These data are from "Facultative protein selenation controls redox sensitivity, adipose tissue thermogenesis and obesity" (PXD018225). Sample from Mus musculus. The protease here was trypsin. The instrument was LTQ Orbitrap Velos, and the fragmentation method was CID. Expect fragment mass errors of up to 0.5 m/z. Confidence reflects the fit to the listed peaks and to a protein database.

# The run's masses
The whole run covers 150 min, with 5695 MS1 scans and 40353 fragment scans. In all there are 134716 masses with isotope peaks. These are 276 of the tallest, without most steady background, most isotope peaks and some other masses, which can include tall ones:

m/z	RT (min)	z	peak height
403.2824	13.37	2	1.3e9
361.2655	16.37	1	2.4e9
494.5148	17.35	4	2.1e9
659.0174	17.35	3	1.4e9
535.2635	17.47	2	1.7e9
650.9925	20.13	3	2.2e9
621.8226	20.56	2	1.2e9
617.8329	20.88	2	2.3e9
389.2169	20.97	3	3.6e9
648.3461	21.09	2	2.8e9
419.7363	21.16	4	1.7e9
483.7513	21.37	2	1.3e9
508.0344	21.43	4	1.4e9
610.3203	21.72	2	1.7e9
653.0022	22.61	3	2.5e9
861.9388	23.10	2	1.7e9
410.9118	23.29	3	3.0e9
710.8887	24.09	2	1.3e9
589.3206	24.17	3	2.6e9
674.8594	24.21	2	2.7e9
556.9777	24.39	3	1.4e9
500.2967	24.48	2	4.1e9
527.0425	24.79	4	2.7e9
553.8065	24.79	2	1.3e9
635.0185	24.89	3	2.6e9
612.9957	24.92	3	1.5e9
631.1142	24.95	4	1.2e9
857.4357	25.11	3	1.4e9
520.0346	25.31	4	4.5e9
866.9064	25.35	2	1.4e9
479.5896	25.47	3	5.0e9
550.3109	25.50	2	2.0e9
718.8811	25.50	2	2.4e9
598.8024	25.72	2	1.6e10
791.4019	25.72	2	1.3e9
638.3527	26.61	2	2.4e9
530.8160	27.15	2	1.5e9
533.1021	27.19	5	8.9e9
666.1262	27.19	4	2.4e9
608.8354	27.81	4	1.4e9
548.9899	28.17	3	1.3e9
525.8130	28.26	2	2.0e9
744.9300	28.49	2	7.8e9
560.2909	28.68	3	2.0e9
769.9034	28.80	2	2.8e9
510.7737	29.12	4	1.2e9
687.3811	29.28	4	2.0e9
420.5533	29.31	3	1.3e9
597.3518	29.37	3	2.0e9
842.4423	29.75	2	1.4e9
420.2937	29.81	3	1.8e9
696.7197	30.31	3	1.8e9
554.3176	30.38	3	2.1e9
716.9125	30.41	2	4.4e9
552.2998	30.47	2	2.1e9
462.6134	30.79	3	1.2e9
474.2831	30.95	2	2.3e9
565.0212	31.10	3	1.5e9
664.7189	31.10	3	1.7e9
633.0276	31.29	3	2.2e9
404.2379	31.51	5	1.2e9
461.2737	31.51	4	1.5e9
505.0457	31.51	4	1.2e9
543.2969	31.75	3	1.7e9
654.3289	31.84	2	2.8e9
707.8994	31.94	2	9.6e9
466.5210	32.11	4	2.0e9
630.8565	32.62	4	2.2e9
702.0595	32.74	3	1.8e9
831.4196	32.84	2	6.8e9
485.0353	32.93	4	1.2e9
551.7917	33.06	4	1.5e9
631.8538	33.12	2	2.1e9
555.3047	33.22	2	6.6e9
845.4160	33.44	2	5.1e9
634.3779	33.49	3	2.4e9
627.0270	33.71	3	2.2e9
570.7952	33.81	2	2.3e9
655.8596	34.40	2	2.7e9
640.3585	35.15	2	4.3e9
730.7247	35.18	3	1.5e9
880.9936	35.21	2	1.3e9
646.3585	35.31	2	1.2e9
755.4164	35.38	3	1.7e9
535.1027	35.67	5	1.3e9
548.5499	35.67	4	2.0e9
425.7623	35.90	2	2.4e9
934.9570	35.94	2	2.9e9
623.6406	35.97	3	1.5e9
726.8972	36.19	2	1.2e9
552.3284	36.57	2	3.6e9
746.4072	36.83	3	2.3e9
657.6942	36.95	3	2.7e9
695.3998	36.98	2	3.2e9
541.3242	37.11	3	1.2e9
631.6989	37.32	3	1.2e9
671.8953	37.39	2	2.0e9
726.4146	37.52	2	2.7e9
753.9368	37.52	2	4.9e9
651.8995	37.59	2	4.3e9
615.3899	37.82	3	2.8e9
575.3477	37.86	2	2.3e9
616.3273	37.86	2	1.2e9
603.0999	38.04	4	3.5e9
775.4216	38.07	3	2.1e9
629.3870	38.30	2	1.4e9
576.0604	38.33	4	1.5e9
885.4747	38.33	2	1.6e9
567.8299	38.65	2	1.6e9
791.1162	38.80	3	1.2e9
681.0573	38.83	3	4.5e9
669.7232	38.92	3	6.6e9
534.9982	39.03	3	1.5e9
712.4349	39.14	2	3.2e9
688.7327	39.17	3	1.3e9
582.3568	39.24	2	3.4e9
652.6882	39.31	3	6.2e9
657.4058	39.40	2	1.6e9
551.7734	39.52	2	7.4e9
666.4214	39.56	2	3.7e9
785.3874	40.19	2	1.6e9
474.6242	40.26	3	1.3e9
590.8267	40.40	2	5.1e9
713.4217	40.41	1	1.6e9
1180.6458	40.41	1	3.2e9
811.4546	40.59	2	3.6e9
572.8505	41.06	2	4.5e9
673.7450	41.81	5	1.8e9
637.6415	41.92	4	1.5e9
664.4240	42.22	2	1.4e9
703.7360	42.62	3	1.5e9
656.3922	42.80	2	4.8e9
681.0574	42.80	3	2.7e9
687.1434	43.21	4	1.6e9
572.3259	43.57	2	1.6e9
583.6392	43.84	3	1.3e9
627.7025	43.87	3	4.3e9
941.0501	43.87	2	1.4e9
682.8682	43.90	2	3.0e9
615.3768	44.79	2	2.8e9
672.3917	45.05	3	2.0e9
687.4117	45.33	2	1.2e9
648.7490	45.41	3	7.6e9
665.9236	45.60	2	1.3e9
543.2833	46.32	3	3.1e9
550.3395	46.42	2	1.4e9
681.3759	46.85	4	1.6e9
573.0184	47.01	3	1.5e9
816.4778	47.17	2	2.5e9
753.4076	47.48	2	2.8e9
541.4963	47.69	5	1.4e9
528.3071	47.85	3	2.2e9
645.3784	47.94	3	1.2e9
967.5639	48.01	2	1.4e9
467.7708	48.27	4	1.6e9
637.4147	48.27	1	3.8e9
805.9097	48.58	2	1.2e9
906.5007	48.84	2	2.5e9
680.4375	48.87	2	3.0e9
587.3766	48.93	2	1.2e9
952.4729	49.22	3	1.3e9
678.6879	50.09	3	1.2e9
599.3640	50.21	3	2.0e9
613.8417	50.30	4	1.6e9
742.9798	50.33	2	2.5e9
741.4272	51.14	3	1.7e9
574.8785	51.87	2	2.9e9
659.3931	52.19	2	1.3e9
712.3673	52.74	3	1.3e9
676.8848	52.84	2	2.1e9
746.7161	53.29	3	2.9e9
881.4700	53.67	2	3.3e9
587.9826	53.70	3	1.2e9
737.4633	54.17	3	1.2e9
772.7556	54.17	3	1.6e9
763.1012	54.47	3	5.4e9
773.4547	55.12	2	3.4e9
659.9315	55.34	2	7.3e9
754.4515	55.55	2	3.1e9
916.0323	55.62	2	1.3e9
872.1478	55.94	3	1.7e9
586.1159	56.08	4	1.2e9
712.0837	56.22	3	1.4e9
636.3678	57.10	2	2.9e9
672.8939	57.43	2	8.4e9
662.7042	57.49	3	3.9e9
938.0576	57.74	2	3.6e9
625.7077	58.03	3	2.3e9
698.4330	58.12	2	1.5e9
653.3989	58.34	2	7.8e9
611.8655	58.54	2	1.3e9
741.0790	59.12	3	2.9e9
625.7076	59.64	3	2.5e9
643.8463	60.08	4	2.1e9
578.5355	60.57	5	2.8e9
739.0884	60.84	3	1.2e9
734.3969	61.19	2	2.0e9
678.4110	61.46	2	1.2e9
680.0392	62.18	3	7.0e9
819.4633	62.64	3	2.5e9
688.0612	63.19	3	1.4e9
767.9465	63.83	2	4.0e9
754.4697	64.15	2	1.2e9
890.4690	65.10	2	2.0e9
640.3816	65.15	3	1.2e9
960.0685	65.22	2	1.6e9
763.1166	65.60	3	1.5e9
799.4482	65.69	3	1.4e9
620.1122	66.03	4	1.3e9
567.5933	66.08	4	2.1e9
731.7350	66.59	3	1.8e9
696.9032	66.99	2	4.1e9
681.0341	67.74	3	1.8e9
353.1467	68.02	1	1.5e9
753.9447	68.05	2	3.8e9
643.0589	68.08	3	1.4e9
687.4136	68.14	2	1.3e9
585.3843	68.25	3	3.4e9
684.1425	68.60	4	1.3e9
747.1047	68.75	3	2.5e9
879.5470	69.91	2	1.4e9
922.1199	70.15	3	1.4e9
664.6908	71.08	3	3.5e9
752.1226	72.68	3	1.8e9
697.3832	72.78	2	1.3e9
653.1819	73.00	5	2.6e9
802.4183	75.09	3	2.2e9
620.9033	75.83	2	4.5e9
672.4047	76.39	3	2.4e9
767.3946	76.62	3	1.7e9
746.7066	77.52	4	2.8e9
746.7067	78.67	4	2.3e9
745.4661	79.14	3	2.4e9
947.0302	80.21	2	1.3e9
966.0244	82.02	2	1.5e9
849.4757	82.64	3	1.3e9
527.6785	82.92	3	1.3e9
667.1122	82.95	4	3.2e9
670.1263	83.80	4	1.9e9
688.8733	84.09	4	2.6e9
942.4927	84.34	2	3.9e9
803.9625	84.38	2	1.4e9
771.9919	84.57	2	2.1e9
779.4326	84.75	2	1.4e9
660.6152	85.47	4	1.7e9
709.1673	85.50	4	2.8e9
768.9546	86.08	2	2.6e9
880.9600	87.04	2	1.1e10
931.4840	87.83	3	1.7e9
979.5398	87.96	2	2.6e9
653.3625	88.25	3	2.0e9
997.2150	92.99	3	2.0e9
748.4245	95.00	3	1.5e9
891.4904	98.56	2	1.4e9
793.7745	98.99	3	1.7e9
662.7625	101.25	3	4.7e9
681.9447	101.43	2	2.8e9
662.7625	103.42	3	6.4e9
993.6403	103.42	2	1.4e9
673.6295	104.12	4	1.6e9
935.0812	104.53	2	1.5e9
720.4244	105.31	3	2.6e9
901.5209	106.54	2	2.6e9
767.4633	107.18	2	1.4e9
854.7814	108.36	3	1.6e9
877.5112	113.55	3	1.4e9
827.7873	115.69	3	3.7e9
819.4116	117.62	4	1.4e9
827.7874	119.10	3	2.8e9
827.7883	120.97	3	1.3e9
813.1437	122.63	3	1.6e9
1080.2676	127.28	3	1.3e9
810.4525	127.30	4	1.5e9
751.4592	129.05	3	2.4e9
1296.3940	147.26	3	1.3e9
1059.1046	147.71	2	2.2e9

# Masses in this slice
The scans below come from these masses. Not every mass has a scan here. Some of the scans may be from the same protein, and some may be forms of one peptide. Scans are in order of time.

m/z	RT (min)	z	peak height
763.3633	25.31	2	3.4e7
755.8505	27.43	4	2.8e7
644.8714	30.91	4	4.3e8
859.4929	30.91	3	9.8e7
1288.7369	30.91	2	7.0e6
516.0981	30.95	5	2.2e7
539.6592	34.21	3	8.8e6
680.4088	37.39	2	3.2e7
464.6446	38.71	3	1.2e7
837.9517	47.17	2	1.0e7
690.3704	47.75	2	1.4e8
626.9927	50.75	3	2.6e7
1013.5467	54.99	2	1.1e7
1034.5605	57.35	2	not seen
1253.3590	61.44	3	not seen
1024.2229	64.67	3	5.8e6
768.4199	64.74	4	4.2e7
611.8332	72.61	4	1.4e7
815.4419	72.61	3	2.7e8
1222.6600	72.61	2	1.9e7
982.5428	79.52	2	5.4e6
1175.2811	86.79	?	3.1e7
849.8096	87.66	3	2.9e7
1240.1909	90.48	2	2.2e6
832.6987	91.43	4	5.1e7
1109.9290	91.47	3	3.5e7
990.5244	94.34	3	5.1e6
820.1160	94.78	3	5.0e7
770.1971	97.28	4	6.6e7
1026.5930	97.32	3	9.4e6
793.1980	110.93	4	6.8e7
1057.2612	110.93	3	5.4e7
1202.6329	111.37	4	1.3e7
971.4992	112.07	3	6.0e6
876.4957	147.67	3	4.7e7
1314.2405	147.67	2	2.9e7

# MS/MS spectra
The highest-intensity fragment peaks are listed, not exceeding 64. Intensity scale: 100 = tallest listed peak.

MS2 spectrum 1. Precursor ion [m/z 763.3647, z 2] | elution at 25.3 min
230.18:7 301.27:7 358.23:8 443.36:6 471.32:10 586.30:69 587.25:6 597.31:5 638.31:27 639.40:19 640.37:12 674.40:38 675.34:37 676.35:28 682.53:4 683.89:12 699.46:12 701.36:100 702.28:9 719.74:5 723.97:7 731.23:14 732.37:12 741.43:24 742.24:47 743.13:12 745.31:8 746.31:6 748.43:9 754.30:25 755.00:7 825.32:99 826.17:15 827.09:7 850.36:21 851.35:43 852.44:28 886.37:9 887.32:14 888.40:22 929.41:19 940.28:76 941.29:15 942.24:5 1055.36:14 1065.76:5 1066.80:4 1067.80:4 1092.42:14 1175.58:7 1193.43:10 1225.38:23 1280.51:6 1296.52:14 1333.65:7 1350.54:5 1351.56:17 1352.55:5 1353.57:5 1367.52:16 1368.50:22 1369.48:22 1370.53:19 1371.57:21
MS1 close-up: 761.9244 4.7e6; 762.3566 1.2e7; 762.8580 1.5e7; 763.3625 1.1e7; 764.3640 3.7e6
Annotation: y5 at 597.31, y6 at 825.32, y7 at 940.28, y8 at 1055.36, y10 at 1225.38, b1 at 301.27, b2 at 358.23, b3 at 471.32, b4 at 586.30, b5 at 701.36, b6 at 929.41, b7 at 1092.42, b8 at 1193.43, b9 at 1280.51, b10 at 1351.56, b8-H2O at 1175.58, b10-H2O at 1333.65, a3 at 443.36, precursor-H2O²⁺ at 754.30, b4 13C at 587.25, b5 13C at 702.28, y6 13C at 826.17, y7 13C at 941.29, b10 13C at 1352.55
Putative peptide: (+229.16)-AGIDDC(+125.05)YTSAR
Estimated confidence: firm
From: Small ribosomal subunit protein uS5 (Rps2, P25444)

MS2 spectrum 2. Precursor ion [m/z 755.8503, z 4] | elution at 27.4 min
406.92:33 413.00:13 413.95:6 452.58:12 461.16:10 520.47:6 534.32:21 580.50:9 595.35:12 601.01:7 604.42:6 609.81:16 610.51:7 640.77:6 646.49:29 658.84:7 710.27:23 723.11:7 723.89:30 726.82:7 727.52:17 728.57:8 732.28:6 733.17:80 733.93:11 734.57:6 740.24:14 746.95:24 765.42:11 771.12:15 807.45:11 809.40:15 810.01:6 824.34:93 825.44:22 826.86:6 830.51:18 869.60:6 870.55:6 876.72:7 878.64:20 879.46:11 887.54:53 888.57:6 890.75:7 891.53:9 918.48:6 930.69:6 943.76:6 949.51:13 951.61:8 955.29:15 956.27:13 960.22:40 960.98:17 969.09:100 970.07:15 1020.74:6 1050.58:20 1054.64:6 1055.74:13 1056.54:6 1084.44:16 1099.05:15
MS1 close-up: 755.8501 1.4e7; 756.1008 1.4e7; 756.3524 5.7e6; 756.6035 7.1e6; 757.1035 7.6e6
Annotation: y10²⁺ at 609.81, y13²⁺ at 830.51, y14²⁺ at 887.54, y15²⁺ at 969.09, y15³⁺ at 646.49, y16²⁺ at 1050.58, y17³⁺ at 733.17, y18³⁺ at 771.12, b3 at 595.35, b4 at 710.27, b5 at 824.34, b7 at 1084.44, b21³⁺ at 949.51, y7-H2O or b5-NH3 at 807.45
Putative peptide: (+229.16)-YSDDNPYYNYYDTYERPRPGSR
Estimated confidence: firm
From: Protein-lysine 6-oxidase (Lox, P28301)

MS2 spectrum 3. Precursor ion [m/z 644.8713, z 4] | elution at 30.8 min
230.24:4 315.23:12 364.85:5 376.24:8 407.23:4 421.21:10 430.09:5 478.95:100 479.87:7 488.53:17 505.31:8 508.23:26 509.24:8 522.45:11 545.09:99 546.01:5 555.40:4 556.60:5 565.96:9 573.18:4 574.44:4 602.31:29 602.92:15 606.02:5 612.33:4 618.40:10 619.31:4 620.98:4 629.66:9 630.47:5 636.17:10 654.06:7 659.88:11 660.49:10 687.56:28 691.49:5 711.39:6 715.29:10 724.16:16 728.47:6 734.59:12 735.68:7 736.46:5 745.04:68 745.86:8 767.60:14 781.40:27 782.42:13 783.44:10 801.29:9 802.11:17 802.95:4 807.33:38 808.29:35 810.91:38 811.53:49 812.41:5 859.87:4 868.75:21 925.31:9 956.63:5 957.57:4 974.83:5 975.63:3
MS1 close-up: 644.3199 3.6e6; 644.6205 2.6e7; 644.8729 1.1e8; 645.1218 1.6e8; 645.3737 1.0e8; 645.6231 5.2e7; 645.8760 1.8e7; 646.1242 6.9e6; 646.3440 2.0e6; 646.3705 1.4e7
Annotation: y1 at 376.24, y2 at 505.31, y3 at 618.40, y4²⁺ at 488.53, y5²⁺ at 545.09, y6²⁺ at 602.31, y7²⁺ at 659.88, y8²⁺ at 724.16, y9²⁺ at 767.60, y10²⁺ at 810.91, y11²⁺ at 868.75, y12²⁺ at 925.31, y13²⁺ at 974.83, b4²⁺ at 315.23, b5 at 728.47, b5²⁺ at 364.85, b6²⁺ at 421.21, b7 at 956.63, b7²⁺ at 478.95, b8²⁺ at 522.45, b9²⁺ at 565.96, b11²⁺ at 687.56, b12²⁺ at 745.04, b13²⁺ at 801.29, b16³⁺ at 734.59, b4-NH3 at 612.33, b5-NH3 at 711.39, y3 13C at 619.31
Putative peptide: (+229.16)-RGGEVLDSSQDDIK(+229.16)LEK(+229.16)
Estimated confidence: firm
From: ATP-dependent clpX-like chaperone, mitochondrial (Clpx, Q9JHS4)

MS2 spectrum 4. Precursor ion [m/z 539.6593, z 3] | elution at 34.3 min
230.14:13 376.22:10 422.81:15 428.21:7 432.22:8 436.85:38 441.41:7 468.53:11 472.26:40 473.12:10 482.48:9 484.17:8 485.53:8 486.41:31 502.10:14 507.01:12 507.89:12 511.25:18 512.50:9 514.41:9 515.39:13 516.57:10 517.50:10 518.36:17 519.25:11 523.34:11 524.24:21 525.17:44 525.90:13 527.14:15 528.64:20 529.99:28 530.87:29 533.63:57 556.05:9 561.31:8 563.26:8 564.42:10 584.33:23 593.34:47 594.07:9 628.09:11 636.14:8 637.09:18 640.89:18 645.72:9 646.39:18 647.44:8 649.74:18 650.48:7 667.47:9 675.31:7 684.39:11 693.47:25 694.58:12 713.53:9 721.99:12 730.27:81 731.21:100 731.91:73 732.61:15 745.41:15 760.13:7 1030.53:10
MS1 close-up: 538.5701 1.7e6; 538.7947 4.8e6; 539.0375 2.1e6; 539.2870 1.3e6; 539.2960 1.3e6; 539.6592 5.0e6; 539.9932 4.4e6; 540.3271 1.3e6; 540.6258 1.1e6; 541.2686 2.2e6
Annotation: y4 at 432.22, y6 at 646.39, y7 at 745.41, y9 at 1030.53, b3²⁺ at 436.85, b4²⁺ at 486.41, b6²⁺ at 593.34, b8²⁺ at 693.47, b9²⁺ at 721.99, y6 13C at 647.44
Putative peptide: (+229.16)-K(+229.16)GC(+125.05)VITISGR
Estimated confidence: firm
From: Cytosolic acyl coenzyme A thioester hydrolase (Acot7, Q91V12)

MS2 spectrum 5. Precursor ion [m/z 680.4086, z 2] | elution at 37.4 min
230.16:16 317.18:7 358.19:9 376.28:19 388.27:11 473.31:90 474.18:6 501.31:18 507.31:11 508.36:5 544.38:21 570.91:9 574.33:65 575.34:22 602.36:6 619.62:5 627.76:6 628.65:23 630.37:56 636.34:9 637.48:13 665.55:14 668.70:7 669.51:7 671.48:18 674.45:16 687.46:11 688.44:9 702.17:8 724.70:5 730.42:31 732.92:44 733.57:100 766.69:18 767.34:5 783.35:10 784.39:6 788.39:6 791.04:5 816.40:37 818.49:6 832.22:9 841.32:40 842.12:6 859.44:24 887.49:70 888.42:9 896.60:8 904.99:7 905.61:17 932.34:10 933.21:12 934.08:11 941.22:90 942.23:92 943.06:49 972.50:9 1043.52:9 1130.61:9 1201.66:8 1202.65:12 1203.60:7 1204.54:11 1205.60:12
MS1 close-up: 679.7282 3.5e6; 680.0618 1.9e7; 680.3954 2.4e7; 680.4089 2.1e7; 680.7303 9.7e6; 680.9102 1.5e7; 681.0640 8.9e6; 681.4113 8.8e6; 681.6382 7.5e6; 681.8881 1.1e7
Annotation: y1 at 376.28, y3 at 544.38, y4 at 730.42, y5 at 859.44, y6 at 972.50, y7 at 1043.52, b1 at 317.18, b2 at 388.27, b3 at 501.31, b4 at 630.37, b5 at 816.40, b6 at 887.49, y1-H2O at 358.19, a4 at 602.36, a5 at 788.39, y2 or a3 at 473.31, precursor-H2O²⁺ at 671.48, b6 13C at 888.42
Putative peptide: (+229.16)-SALEWAPK(+229.16)
Estimated confidence: firm
From: TBC1 domain family member 20 (Tbc1d20, Q9D9I4)

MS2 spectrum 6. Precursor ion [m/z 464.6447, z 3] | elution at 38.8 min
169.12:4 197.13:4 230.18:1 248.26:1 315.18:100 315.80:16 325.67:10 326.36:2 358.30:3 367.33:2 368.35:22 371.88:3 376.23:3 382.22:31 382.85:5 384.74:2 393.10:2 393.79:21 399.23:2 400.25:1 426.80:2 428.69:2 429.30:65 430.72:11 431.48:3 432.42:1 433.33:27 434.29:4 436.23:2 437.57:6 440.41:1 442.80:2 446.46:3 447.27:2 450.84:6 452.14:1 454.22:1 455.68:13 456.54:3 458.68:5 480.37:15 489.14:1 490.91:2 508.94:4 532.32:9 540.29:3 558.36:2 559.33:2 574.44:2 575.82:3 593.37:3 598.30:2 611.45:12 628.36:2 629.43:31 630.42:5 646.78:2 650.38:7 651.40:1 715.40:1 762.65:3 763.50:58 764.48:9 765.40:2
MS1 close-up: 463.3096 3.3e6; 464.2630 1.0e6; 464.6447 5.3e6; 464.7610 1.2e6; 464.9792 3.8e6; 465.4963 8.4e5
Annotation: y1 at 376.23, y2 at 433.33, y3 at 532.32, y4 at 629.43, y4²⁺ at 315.18, y5²⁺ at 371.88, b3 at 593.37, b4 at 650.38, b4²⁺ at 325.67, b5 at 763.50, b5²⁺ at 382.22, b6²⁺ at 430.72, b8²⁺ at 508.94, y1-H2O at 358.30, b2 or b7²⁺ at 480.37, y2 13C at 434.29, y4 13C at 630.42, b4 13C at 651.40, b5 13C at 764.48
Putative peptide: (+229.16)-HILGLPVGK(+229.16)
Estimated confidence: firm
From: NADH-cytochrome b5 reductase 1 (Cyb5r1, Q9DB73)

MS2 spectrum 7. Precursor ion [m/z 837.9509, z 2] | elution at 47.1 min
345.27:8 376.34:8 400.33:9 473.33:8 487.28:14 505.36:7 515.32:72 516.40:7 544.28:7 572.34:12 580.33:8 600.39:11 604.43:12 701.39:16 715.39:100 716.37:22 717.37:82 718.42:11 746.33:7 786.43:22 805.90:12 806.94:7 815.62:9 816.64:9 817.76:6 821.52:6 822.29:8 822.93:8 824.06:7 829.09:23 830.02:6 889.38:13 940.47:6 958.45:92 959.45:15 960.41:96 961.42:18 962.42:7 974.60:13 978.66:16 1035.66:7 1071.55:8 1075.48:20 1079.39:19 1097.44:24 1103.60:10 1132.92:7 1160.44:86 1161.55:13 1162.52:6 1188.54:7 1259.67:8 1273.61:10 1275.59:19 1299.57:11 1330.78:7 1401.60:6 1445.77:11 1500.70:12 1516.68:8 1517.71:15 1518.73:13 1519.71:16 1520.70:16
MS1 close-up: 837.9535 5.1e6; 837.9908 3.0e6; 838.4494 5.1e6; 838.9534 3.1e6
Annotation: y4 at 515.32, y6 at 717.37, y8 at 889.38, y9 at 960.41, y10 at 1075.48, y11 at 1188.54, y12 at 1275.59, b2 at 400.33, b3 at 487.28, b4 at 600.39, b5 at 715.39, b6 at 786.43, b8 at 958.45, b10 at 1160.44, b11 at 1273.61, b12 at 1401.60, b13 at 1500.70, b8-H2O at 940.47, a4 at 572.34, precursor-H2O²⁺ at 829.09, y4 13C at 516.40, b5 13C at 716.37, y6 13C at 718.42, b8 13C at 959.45, y9 13C at 961.42, b10 13C at 1161.55
Putative peptide: (+229.16)-GLSLDAGDSDLQVR
Estimated confidence: firm
From: Carbohydrate sulfotransferase 14 (Chst14, Q80V53)

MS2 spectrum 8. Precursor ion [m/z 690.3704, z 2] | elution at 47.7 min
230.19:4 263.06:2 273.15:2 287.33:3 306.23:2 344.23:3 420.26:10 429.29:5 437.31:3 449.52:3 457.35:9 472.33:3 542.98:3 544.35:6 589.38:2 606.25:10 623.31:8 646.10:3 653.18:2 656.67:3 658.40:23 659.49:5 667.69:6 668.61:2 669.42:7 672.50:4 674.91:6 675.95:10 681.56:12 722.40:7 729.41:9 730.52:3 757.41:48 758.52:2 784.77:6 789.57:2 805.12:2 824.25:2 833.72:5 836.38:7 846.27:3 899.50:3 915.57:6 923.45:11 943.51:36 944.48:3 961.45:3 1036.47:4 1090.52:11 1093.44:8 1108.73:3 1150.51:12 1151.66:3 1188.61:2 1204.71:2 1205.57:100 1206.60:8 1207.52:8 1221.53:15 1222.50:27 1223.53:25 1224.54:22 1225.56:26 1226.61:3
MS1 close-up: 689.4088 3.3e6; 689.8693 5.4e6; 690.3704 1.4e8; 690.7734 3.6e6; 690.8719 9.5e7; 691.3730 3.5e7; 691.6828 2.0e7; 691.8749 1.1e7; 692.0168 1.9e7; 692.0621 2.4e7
Annotation: y3 at 437.31, y4 at 623.31, y5 at 722.40, y6 at 836.38, y7 at 923.45, y8 at 1036.47, y9 at 1093.44, b2 at 344.23, b3 at 457.35, b4 at 544.35, b5 at 658.40, b6 at 757.41, b7 at 943.51, b8 at 1090.52, b9 at 1205.57, y2-NH3 at 273.15, y3-NH3 at 420.26, y4-NH3 at 606.25, b9-NH3 at 1188.61, a3 at 429.29, a6 at 729.41, precursor-H2O²⁺ at 681.56, b5 13C at 659.49, b6 13C at 758.52, b7 13C at 944.48, b9 13C at 1206.60
Putative peptide: (+229.16)-GGLSNVWFDR
Estimated confidence: firm
From: Lysophospholipase-like protein 1 (Lyplal1, Q3UFF7)

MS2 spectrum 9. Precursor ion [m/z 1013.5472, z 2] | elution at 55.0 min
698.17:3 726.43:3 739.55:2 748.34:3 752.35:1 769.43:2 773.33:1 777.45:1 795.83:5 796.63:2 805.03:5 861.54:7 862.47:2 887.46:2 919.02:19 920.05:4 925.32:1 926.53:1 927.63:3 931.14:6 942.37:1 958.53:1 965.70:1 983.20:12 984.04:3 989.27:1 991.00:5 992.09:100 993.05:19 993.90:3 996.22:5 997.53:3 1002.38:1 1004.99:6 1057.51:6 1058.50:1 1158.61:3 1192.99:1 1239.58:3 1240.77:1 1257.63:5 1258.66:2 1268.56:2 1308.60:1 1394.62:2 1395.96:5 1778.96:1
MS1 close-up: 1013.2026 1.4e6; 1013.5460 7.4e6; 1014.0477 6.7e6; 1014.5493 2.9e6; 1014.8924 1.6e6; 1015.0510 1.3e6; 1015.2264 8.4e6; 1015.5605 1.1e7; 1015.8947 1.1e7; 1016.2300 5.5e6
Annotation: nothing assigned
Putative peptide: unknown

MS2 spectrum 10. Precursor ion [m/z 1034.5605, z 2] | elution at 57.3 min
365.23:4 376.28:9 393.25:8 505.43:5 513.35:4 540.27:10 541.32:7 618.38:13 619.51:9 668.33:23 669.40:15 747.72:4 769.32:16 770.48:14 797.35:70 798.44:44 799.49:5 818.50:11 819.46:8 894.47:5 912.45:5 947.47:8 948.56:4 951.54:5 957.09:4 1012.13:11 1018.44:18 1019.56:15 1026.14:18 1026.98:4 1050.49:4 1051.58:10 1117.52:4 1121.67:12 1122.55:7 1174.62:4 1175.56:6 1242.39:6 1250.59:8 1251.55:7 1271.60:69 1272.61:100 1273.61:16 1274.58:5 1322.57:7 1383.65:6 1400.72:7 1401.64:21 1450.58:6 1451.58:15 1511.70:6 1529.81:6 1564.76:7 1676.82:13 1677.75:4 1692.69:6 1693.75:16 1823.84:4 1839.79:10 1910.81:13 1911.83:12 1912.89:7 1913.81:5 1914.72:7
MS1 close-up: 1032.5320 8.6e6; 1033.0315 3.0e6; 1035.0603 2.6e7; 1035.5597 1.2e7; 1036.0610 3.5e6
Annotation: y1 at 376.28, y2 at 505.43, y3 at 618.38, y5 at 818.50, y6 at 947.47, y7 at 1018.44, y8 at 1117.52, y9 at 1174.62, y10 at 1271.60, y11 at 1400.72, b1 at 393.25, b2 at 540.27, b3 at 668.33, b4 at 797.35, b5 at 894.47, b6 at 951.54, b7 at 1050.49, b8 at 1121.67, b9 at 1250.59, b11 at 1450.58, b13 at 1692.69, y11-NH3 at 1383.65, y12-NH3 at 1511.70, a1 at 365.23, a4 at 769.32, b4 13C at 798.44, y5 13C at 819.46, y6 13C at 948.56, b8 13C at 1122.55, b9 13C at 1251.55
Putative peptide: (+229.16)-YFQEPGVAEAELEK(+229.16)
Estimated confidence: firm
From: Bifunctional epoxide hydrolase 2 (Ephx2, P34914)

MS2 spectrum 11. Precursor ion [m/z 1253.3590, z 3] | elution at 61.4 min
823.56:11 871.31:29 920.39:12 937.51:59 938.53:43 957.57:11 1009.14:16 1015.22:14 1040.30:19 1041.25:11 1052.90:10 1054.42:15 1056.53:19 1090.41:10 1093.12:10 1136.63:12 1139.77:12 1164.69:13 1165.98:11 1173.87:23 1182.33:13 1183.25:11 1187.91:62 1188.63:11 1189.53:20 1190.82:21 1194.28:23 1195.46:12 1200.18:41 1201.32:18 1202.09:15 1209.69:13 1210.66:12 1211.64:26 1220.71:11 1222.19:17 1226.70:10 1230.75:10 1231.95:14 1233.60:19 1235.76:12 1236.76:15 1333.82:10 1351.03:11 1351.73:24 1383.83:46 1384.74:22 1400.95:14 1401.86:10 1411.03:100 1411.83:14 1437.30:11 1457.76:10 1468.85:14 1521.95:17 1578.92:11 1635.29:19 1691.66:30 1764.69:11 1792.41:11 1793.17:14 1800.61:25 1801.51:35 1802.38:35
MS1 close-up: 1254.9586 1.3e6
Annotation: y6 at 957.57, y7 at 1056.53, y10 at 1383.83, y16²⁺ at 1200.18, y19²⁺ at 1411.03, b6 at 937.51, b14²⁺ at 1009.14, b15²⁺ at 1187.91, b18²⁺ at 1351.03, b19²⁺ at 1400.95, b20²⁺ at 1457.76, b21²⁺ at 1521.95, b23³⁺ at 1090.41, b24²⁺ at 1691.66, b6-NH3 at 920.39, b6 13C at 938.53, y10 13C at 1384.74
Putative peptide: (+229.16)-RGHIEDC(+125.05)GHWTQIEK(+229.16)PTEVNQILIK(+229.16) isolated at M+1
Estimated confidence: tentative
Next best: (+229.16)-RGHIEDC(+125.05)GHWTQ(+0.98)IEK(+229.16)PTEVNQILIK(+229.16), speculative
From: Bifunctional epoxide hydrolase 2 (Ephx2, P34914), if the peptide is right

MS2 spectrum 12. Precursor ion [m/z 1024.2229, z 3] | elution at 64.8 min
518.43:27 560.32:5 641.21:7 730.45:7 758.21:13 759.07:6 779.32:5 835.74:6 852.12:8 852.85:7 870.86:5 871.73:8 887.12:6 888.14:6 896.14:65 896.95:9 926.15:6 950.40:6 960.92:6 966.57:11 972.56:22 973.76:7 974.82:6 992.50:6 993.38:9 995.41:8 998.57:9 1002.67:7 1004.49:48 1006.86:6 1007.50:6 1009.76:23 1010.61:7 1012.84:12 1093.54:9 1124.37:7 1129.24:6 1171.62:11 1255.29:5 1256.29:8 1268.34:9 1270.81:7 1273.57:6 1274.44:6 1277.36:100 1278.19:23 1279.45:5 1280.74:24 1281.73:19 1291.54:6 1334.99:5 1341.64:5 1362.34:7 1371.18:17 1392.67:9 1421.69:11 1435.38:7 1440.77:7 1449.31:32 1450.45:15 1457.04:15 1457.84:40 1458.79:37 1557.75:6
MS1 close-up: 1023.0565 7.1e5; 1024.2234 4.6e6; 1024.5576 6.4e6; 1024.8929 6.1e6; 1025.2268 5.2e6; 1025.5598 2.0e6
Annotation: y4 at 518.43, y6 at 730.45, y13²⁺ at 758.21, y15²⁺ at 896.14, y19²⁺ at 1256.29, y22²⁺ at 1371.18, b4 at 560.32, b8 at 1280.74, b11²⁺ at 835.74, b16²⁺ at 1093.54, b17²⁺ at 1171.62, b19²⁺ at 1277.36, b21²⁺ at 1392.67, b22³⁺ at 966.57, b19-H2O²⁺ at 1268.34, b8 13C at 1281.73
Putative peptide: (+229.16)-TAASTFK(+229.16)DFELASTQQRPDMVLR
Estimated confidence: firm
From: TBC1 domain family member 20 (Tbc1d20, Q9D9I4)

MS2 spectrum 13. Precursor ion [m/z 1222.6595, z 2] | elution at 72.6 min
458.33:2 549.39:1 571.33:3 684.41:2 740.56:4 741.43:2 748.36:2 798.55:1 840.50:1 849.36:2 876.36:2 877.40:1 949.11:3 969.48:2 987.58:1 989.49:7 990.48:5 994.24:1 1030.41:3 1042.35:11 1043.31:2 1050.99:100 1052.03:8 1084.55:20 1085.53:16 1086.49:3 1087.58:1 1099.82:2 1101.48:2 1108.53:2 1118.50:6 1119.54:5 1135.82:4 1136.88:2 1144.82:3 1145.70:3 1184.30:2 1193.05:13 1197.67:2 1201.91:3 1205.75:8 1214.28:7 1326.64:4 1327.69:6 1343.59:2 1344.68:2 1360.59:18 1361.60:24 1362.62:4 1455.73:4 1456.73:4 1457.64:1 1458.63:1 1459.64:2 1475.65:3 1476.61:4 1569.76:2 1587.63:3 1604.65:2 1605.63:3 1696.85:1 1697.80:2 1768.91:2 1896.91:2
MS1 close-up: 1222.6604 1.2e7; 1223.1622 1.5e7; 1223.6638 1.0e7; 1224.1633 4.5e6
Annotation: y6 at 748.36, y7 at 876.36, y8 at 989.49, y9 at 1118.50, y11 at 1360.59, y12 at 1475.65, y13 at 1604.65, y17²⁺ at 1050.99, b3 at 571.33, b4 at 684.41, b5 at 840.50, b7 at 1084.55, b8 at 1197.67, b9 at 1326.64, b10 at 1455.73, b12 at 1696.85, y11-NH3 at 1343.59, y13-NH3 at 1587.63, y8 13C at 990.48, b7 13C at 1085.53, y9 13C at 1119.54, y11-NH3 13C at 1344.68, b10 13C at 1456.73
Putative peptide: (+229.16)-DIILREDLEELQAQYPNR
Estimated confidence: firm
From: NADH-cytochrome b5 reductase 1 (Cyb5r1, Q9DB73)

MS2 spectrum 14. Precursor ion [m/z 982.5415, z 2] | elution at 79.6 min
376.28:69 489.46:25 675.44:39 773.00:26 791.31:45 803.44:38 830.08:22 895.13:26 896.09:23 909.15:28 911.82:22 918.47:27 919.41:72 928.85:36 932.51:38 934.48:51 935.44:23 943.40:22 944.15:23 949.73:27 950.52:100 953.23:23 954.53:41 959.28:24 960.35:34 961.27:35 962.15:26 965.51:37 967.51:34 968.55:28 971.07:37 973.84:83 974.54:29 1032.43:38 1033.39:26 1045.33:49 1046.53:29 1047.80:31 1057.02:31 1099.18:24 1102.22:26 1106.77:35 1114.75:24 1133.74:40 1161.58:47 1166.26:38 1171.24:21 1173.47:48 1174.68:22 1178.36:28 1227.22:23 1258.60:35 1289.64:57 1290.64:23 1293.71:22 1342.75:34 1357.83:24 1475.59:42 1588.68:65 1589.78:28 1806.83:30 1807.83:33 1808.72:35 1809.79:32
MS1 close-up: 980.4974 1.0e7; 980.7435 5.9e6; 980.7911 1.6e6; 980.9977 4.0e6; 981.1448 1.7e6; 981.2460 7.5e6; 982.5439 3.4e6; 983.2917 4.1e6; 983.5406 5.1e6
Annotation: y1 at 376.28, y2 at 489.46, y3 at 675.44, y4 at 803.44, y5 at 932.51, y6 at 1045.33, y7 at 1173.47, b5 at 791.31, b6 at 919.41, b7 at 1032.43, b8 at 1161.58, b9 at 1289.64, b10 at 1475.59, b11 at 1588.68, precursor-H2O²⁺ at 973.84, b7 13C at 1033.39, y6 13C at 1046.53, b9 13C at 1290.64, b11 13C at 1589.78
Putative peptide: (+229.16)-TNSMQQLEQWIK(+229.16)
Estimated confidence: firm
From: Pleckstrin homology domain containing, family A member 5 (Plekha5, E9Q6H8)

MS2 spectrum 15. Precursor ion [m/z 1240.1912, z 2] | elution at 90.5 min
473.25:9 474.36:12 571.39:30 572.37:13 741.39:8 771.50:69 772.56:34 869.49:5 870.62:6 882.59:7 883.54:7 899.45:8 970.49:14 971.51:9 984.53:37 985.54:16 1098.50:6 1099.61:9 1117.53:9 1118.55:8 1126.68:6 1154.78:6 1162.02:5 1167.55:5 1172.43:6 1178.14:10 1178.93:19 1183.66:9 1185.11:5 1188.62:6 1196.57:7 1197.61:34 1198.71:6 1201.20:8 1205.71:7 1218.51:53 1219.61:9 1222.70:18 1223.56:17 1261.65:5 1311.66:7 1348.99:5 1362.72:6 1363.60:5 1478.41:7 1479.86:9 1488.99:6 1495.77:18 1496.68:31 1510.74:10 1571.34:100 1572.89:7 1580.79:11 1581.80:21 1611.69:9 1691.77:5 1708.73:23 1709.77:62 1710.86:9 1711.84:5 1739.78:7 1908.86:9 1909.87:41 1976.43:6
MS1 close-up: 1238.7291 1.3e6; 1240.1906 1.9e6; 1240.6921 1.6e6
Annotation: y5 at 771.50, y6 at 899.45, y7 at 970.49, y8 at 1117.53, y9 at 1218.51, y11 at 1495.77, y15 at 1908.86, b3 at 571.39, b5 at 741.39, b6 at 869.49, b7 at 984.53, b8 at 1098.50, b9 at 1261.65, b10 at 1362.72, b12 at 1580.79, b13 at 1708.73, y6-NH3 at 882.59, y8-H2O at 1099.61, b13-NH3 at 1691.77, b3 13C at 572.37, y5 13C at 772.56, y7 13C at 971.51, b7 13C at 985.54, y8 13C at 1118.55, y9 13C at 1219.61, b10 13C at 1363.60
Putative peptide: (+229.16)-LLDGIQDNYTFAQPGIQK(+229.16)
Estimated confidence: firm
From: TBC1 domain family, member 22B (Tbc1d22b, Q80VE5)

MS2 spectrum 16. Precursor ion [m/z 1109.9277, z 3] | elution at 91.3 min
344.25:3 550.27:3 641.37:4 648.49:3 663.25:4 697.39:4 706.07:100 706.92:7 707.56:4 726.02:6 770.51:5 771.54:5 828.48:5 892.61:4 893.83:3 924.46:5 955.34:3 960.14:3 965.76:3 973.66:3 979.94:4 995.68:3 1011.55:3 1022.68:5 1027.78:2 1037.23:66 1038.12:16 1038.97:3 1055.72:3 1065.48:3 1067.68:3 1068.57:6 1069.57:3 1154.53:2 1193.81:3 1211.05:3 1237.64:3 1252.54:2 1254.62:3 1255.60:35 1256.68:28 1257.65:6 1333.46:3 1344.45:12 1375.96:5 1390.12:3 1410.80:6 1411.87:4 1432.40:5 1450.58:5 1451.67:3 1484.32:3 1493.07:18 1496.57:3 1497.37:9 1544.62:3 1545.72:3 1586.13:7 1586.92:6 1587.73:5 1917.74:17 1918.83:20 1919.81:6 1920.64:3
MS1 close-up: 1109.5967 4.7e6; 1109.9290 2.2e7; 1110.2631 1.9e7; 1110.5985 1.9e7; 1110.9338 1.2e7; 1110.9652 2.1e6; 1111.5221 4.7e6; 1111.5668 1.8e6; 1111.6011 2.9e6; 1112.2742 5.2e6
Annotation: y3 at 550.27, y4 at 663.25, y7 at 924.46, y8 at 1011.55, y10 at 1255.60, y13 at 1544.62, y16 at 1917.74, y21²⁺ at 1344.45, y24²⁺ at 1493.07, b1 at 344.25, b4 at 641.37, b8²⁺ at 648.49, b9 at 1410.80, b9²⁺ at 706.07, b12²⁺ at 892.61, b15²⁺ at 1037.23, y10 13C at 1256.68, b9 13C at 1411.87, y13 13C at 1545.72, y16 13C at 1918.83
Putative peptide: (+229.16)-NPSLPSK(+229.16)LDPFESSDPFSSSSISSK(+229.16)
Estimated confidence: firm
From: Epidermal growth factor receptor substrate 15-like 1 (Eps15l1, Q60902)

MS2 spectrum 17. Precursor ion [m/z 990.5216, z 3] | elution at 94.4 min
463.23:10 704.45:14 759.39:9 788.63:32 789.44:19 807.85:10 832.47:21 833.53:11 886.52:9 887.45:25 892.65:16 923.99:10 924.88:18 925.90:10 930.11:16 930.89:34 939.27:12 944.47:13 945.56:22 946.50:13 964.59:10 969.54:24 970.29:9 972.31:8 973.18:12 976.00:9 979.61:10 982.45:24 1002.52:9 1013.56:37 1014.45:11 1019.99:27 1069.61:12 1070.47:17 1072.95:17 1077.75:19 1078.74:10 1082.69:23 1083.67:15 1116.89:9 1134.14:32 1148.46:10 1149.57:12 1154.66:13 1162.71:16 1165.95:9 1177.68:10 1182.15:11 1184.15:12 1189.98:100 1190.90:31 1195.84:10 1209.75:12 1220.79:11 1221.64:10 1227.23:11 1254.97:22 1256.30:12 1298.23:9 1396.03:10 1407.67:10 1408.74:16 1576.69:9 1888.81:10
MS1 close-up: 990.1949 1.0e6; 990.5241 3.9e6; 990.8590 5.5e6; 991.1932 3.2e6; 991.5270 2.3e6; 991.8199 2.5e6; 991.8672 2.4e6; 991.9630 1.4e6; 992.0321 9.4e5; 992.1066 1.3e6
Annotation: y2 at 463.23, y4 at 704.45, y5 at 832.47, y6 at 945.56, y7 at 1082.69, y8 at 1195.84, y16²⁺ at 1077.75, y20²⁺ at 1220.79, b5 at 759.39, b9 at 1148.46, b12²⁺ at 788.63, b15²⁺ at 944.47, b17²⁺ at 1069.61, b19²⁺ at 1189.98, y14-H2O²⁺ at 976.00, y5 13C at 833.53, y6 13C at 946.50, y7 13C at 1083.67
Putative peptide: (+229.16)-NWSAAGNAFC(+125.05)QAAQLHLQLQSK(+229.16)
Estimated confidence: firm
From: Alpha-soluble NSF attachment protein (Napa, Q9DB05)

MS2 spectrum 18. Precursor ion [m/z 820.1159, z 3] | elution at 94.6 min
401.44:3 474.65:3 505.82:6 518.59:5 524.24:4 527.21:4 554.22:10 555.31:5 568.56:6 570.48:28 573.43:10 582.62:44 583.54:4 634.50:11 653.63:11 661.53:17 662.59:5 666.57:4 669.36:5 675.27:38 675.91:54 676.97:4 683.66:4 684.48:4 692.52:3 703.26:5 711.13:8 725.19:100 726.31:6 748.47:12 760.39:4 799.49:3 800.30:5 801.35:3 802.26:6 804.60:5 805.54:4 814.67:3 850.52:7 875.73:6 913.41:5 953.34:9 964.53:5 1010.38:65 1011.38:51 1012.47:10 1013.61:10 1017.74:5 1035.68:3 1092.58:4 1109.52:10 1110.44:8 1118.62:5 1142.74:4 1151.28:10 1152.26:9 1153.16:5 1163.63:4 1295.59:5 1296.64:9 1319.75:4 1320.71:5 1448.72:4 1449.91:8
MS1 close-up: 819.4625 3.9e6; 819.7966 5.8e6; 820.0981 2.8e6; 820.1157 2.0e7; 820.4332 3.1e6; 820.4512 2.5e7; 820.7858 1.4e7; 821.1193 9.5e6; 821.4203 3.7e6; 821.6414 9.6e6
Annotation: y4 at 554.22, y5 at 669.36, y6 at 800.30, y7 at 913.41, y8 at 1010.38, y8²⁺ at 505.82, y9 at 1109.52, y10 at 1295.59, b5 at 1035.68, b6 at 1163.63, b6²⁺ at 582.62, b7²⁺ at 675.27, b8 at 1448.72, b8²⁺ at 725.19, b12²⁺ at 953.34, b15²⁺ at 1142.74, b6-H2O²⁺ at 573.43, y8 13C at 1011.38, y9 13C at 1110.44
Putative peptide: (+229.16)-K(+229.16)ITFSQWVPLMDESYR
Estimated confidence: firm
From: Bifunctional epoxide hydrolase 2 (Ephx2, P34914)

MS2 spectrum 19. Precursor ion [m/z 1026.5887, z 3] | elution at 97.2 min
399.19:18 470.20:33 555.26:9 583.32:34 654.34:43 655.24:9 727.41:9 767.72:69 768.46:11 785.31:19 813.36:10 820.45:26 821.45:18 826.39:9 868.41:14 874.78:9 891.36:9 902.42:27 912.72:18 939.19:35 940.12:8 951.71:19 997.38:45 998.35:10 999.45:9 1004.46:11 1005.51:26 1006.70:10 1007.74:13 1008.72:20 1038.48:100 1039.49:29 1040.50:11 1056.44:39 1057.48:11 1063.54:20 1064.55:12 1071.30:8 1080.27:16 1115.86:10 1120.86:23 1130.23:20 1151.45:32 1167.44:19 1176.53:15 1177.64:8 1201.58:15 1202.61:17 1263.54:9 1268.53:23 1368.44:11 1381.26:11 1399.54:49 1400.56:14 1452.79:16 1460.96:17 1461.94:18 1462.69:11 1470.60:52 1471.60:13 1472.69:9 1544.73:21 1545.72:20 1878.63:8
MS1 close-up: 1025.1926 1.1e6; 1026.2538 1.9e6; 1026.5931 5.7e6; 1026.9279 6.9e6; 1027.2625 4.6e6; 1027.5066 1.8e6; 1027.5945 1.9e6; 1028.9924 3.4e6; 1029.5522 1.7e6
Annotation: y7 at 820.45, y10 at 1063.54, y12²⁺ at 767.72, y14²⁺ at 874.78, y14³⁺ at 583.32, y15²⁺ at 939.19, b5 at 727.41, b6 at 826.39, b9 at 1201.58, b12 at 1544.73, b13²⁺ at 951.71, b16²⁺ at 1080.27, b20²⁺ at 1263.54, b23²⁺ at 1452.79, y3-NH3 at 399.19, y8-NH3 at 902.42, b16-H2O²⁺ at 1071.30, b17-H2O²⁺ at 1120.86, y11 or y19²⁺ at 1176.53, y7 13C at 821.45, y10 13C at 1064.55, b12 13C at 1545.72
Putative peptide: (+229.16)-AQQGIVFLDEVDK(+229.16)IGSVPGIHQLR
Estimated confidence: firm
From: ATP-dependent clpX-like chaperone, mitochondrial (Clpx, Q9JHS4)

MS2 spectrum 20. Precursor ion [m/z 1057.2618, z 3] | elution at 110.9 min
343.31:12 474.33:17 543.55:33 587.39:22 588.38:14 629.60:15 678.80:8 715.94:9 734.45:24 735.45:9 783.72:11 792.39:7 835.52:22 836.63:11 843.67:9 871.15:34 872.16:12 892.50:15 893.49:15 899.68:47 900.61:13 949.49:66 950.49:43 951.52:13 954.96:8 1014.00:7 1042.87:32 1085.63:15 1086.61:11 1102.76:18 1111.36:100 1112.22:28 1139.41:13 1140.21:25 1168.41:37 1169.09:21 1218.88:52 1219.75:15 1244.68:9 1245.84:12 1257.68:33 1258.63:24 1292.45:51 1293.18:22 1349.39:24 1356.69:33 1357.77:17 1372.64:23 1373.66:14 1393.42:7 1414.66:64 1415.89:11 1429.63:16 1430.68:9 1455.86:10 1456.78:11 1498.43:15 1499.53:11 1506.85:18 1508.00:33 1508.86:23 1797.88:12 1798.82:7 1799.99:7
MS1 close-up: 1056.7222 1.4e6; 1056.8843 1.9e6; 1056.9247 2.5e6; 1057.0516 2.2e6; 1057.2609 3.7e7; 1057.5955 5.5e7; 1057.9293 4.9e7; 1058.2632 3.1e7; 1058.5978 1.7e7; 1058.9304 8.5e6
Annotation: y5 at 843.67, y7 at 1085.63, y7²⁺ at 543.55, y9 at 1257.68, y9²⁺ at 629.60, y10 at 1356.69, y10²⁺ at 678.80, y11 at 1455.86, y14²⁺ at 871.15, y15 at 1797.88, y17²⁺ at 1014.00, y19²⁺ at 1111.36, y20²⁺ at 1139.41, y21²⁺ at 1168.41, y22²⁺ at 1218.88, y23²⁺ at 1292.45, y25²⁺ at 1414.66, b1 at 343.31, b2 at 474.33, b3 at 587.39, b4 at 734.45, b5 at 835.52, b6 at 892.50, b7 at 949.49, b10 at 1244.68, b11 at 1372.64, b12 at 1429.63, b14²⁺ at 792.39, b19²⁺ at 1042.87, b23²⁺ at 1393.42, b25²⁺ at 1498.43, y15²⁺ or y24³⁺ at 899.68, b4 13C at 735.45, b5 13C at 836.63, b7 13C at 950.49, y7 13C at 1086.61, y9 13C at 1258.63, y10 13C at 1357.77, b11 13C at 1373.66, b12 13C at 1430.68, y11 13C at 1456.78, y15 13C at 1798.82
Putative peptide: (+229.16)-IMLFTGGPPTQGPGMVVGDELK(+229.16)TPIR
Estimated confidence: firm
From: Protein transport protein Sec23B (Sec23b, Q9D662)

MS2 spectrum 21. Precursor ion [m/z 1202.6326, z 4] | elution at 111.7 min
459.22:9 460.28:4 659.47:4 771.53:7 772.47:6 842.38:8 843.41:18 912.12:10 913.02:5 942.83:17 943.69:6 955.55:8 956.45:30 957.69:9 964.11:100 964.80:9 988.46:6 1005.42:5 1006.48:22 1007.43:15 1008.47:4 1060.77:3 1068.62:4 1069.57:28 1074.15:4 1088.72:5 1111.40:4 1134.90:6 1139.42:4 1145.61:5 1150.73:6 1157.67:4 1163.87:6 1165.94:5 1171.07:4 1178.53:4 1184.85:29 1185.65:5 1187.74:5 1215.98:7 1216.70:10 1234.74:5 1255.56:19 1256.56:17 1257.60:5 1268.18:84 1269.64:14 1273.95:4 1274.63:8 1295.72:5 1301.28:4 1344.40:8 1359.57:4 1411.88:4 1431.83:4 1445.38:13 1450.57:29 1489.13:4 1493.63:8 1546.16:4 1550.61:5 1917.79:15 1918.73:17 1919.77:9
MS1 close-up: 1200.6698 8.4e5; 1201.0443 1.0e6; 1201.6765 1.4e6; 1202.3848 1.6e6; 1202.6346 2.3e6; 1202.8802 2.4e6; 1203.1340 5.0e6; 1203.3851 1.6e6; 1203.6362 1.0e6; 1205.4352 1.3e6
Annotation: y10 at 1255.56, y16 at 1917.79, y20²⁺ at 1295.72, y21²⁺ at 1344.40, y29³⁺ at 1268.18, b2 at 459.22, b7 at 1006.48, b12²⁺ at 912.12, b20²⁺ at 1445.38, b20³⁺ at 964.11, b21²⁺ at 1493.63, b26³⁺ at 1184.85, b7-H2O at 988.46, b7 13C at 1007.43, y10 13C at 1256.56, y16 13C at 1918.73
Putative peptide: (+229.16)-NDPFTSDPFTK(+229.16)NPSLPSK(+229.16)LDPFESSDPFSSSSISSK(+229.16) isolated at M+1
Estimated confidence: good
From: Epidermal growth factor receptor substrate 15-like 1 (Eps15l1, Q60902)

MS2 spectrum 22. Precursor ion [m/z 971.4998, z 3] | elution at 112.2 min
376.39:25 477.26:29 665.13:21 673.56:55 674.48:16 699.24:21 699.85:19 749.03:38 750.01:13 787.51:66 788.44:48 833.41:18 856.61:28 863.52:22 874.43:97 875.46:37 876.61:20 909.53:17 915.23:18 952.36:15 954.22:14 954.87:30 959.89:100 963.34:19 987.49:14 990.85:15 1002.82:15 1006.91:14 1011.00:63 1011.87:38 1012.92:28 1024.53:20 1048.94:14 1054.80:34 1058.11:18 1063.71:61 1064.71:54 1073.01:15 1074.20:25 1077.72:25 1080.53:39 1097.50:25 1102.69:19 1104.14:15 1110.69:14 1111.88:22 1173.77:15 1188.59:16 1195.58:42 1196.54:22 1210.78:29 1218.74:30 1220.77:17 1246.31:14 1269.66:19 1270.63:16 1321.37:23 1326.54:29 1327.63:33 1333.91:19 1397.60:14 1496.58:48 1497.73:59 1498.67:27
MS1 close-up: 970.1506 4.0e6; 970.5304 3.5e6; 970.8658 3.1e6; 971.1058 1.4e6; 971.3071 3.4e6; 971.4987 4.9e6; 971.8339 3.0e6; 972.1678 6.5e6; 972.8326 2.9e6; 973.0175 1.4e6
Annotation: y2 at 477.26, y4 at 673.56, y5 at 787.51, y6 at 874.43, y7 at 987.49, y9 at 1188.59, y16²⁺ at 1002.82, b6 at 909.53, b9 at 1195.58, b10 at 1326.54, b11 at 1397.60, b11²⁺ at 699.24, b12 at 1496.58, b12²⁺ at 749.03, b15²⁺ at 963.34, b17²⁺ at 1063.71, b20²⁺ at 1218.74, y18-H2O²⁺ at 1110.69, b16-H2O²⁺ at 1011.00, y4 13C at 674.48, y6 13C at 875.46, b9 13C at 1196.54
Putative peptide: (+229.16)-SFPNAYNTAMAVC(+125.05)NSISNPVTK(+229.16)
Estimated confidence: firm
From: mRNA-capping enzyme (Rngtt, O55236)

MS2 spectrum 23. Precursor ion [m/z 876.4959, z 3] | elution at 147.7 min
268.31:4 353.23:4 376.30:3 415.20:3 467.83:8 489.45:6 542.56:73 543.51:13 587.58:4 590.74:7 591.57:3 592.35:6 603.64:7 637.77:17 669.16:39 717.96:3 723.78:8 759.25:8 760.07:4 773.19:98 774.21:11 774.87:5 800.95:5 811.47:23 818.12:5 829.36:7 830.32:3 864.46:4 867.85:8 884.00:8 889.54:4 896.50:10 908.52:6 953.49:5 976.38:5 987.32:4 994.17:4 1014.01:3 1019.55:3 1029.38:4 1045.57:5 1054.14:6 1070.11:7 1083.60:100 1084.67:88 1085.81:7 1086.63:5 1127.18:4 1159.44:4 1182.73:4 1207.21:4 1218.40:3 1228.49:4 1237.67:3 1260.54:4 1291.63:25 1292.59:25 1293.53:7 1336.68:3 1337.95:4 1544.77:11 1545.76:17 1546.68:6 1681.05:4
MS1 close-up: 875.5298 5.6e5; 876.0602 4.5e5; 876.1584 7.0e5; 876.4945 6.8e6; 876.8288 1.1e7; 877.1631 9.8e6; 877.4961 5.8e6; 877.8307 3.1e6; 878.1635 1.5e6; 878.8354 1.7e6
Annotation: y1 at 376.30, y2 at 489.45, y6 at 889.54, y8 at 1083.60, y8²⁺ at 542.56, y9 at 1182.73, y9²⁺ at 592.35, y11 at 1336.68, y11²⁺ at 669.16, b5 at 829.36, b8 at 1291.63, b11 at 1544.77, b11²⁺ at 773.19, b16²⁺ at 1019.55, b17²⁺ at 1070.11, b5-H2O at 811.47, b7-H2O at 1045.57, b5 13C at 830.32
Putative peptide: (+229.16)-IPFLEFSC(+125.05)PGVPPGLETLK(+229.16)
Estimated confidence: firm
From: Sulfotransferase 1A1 (Sult1a1, P52840)

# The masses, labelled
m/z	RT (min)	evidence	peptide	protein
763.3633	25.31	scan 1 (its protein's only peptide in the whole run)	(+229.16)-AGIDDC(+125.05)YTSAR	Rps2 (rests on one peptide)
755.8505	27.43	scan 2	(+229.16)-YSDDNPYYNYYDTYERPRPGSR	Lox
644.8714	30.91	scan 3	(+229.16)-RGGEVLDSSQDDIK(+229.16)LEK(+229.16)	Clpx
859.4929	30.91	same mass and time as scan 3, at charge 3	(+229.16)-RGGEVLDSSQDDIK(+229.16)LEK(+229.16)	Clpx
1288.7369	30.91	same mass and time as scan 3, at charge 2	(+229.16)-RGGEVLDSSQDDIK(+229.16)LEK(+229.16)	Clpx
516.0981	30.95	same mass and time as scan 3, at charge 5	(+229.16)-RGGEVLDSSQDDIK(+229.16)LEK(+229.16)	Clpx
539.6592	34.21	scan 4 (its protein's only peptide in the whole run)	(+229.16)-K(+229.16)GC(+125.05)VITISGR	Acot7 (rests on one peptide)
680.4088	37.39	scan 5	(+229.16)-SALEWAPK(+229.16)	Tbc1d20
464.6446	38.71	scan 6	(+229.16)-HILGLPVGK(+229.16)	Cyb5r1
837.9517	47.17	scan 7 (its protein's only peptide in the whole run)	(+229.16)-GLSLDAGDSDLQVR	Chst14 (rests on one peptide)
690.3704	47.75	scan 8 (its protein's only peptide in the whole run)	(+229.16)-GGLSNVWFDR	Lyplal1 (rests on one peptide)
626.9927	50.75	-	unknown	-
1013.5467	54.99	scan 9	unknown	-
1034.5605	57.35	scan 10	(+229.16)-YFQEPGVAEAELEK(+229.16)	Ephx2
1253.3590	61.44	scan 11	(+229.16)-RGHIEDC(+125.05)GHWTQIEK(+229.16)PTEVNQILIK(+229.16) isolated at M+1 (only a guess)	Ephx2, if the peptide is right
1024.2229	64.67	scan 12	(+229.16)-TAASTFK(+229.16)DFELASTQQRPDMVLR	Tbc1d20
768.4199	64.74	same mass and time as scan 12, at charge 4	(+229.16)-TAASTFK(+229.16)DFELASTQQRPDMVLR	Tbc1d20
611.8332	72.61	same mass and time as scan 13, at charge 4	(+229.16)-DIILREDLEELQAQYPNR	Cyb5r1
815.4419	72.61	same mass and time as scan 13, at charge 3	(+229.16)-DIILREDLEELQAQYPNR	Cyb5r1
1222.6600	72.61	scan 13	(+229.16)-DIILREDLEELQAQYPNR	Cyb5r1
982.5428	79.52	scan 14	(+229.16)-TNSMQQLEQWIK(+229.16)	Plekha5
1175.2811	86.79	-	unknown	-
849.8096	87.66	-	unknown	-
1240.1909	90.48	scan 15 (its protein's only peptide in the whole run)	(+229.16)-LLDGIQDNYTFAQPGIQK(+229.16)	Tbc1d22b (rests on one peptide)
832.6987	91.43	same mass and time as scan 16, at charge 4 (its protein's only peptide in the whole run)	(+229.16)-NPSLPSK(+229.16)LDPFESSDPFSSSSISSK(+229.16)	Eps15l1 (rests on one peptide)
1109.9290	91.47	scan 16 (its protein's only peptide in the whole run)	(+229.16)-NPSLPSK(+229.16)LDPFESSDPFSSSSISSK(+229.16)	Eps15l1 (rests on one peptide)
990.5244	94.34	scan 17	(+229.16)-NWSAAGNAFC(+125.05)QAAQLHLQLQSK(+229.16)	Napa
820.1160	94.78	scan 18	(+229.16)-K(+229.16)ITFSQWVPLMDESYR	Ephx2
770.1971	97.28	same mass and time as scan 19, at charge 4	(+229.16)-AQQGIVFLDEVDK(+229.16)IGSVPGIHQLR	Clpx
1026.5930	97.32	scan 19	(+229.16)-AQQGIVFLDEVDK(+229.16)IGSVPGIHQLR	Clpx
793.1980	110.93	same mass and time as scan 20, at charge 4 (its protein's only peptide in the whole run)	(+229.16)-IMLFTGGPPTQGPGMVVGDELK(+229.16)TPIR	Sec23b (rests on one peptide)
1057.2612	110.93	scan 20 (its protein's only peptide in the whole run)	(+229.16)-IMLFTGGPPTQGPGMVVGDELK(+229.16)TPIR	Sec23b (rests on one peptide)
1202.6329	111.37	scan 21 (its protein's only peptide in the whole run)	(+229.16)-NDPFTSDPFTK(+229.16)NPSLPSK(+229.16)LDPFESSDPFSSSSISSK(+229.16) isolated at M+1	Eps15l1 (rests on one peptide)
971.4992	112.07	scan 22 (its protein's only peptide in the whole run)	(+229.16)-SFPNAYNTAMAVC(+125.05)NSISNPVTK(+229.16)	Rngtt (rests on one peptide)
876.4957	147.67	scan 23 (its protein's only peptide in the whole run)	(+229.16)-IPFLEFSC(+125.05)PGVPPGLETLK(+229.16)	Sult1a1 (rests on one peptide)
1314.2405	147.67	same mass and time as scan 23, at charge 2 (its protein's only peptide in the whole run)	(+229.16)-IPFLEFSC(+125.05)PGVPPGLETLK(+229.16)	Sult1a1 (rests on one peptide)

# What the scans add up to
- Scans 3 and 19: 2 peptides of ATP-dependent clpX-like chaperone, mitochondrial (Clpx, Q9JHS4). These scans cover residues 271-287 and 351-374 of its 634 residues.
- Scans 5 and 12: 2 peptides of TBC1 domain family member 20 (Tbc1d20, Q9D9I4). These scans cover residues 319-341 and 388-395 of its 402 residues.
- Scans 6 and 13: 2 peptides of NADH-cytochrome b5 reductase 1 (Cyb5r1, Q9DB73). These scans cover residues 73-81 and 219-236 of its 305 residues.
- Scans 10 and 18: 2 peptides of Bifunctional epoxide hydrolase 2 (Ephx2, P34914). These scans cover residues 57-72 and 384-397 of its 554 residues. Scan 11 may belong here too.
- Scans 16 and 21: 2 peptides of Epidermal growth factor receptor substrate 15-like 1 (Eps15l1, Q60902). These scans cover residues 682-717 of its 907 residues.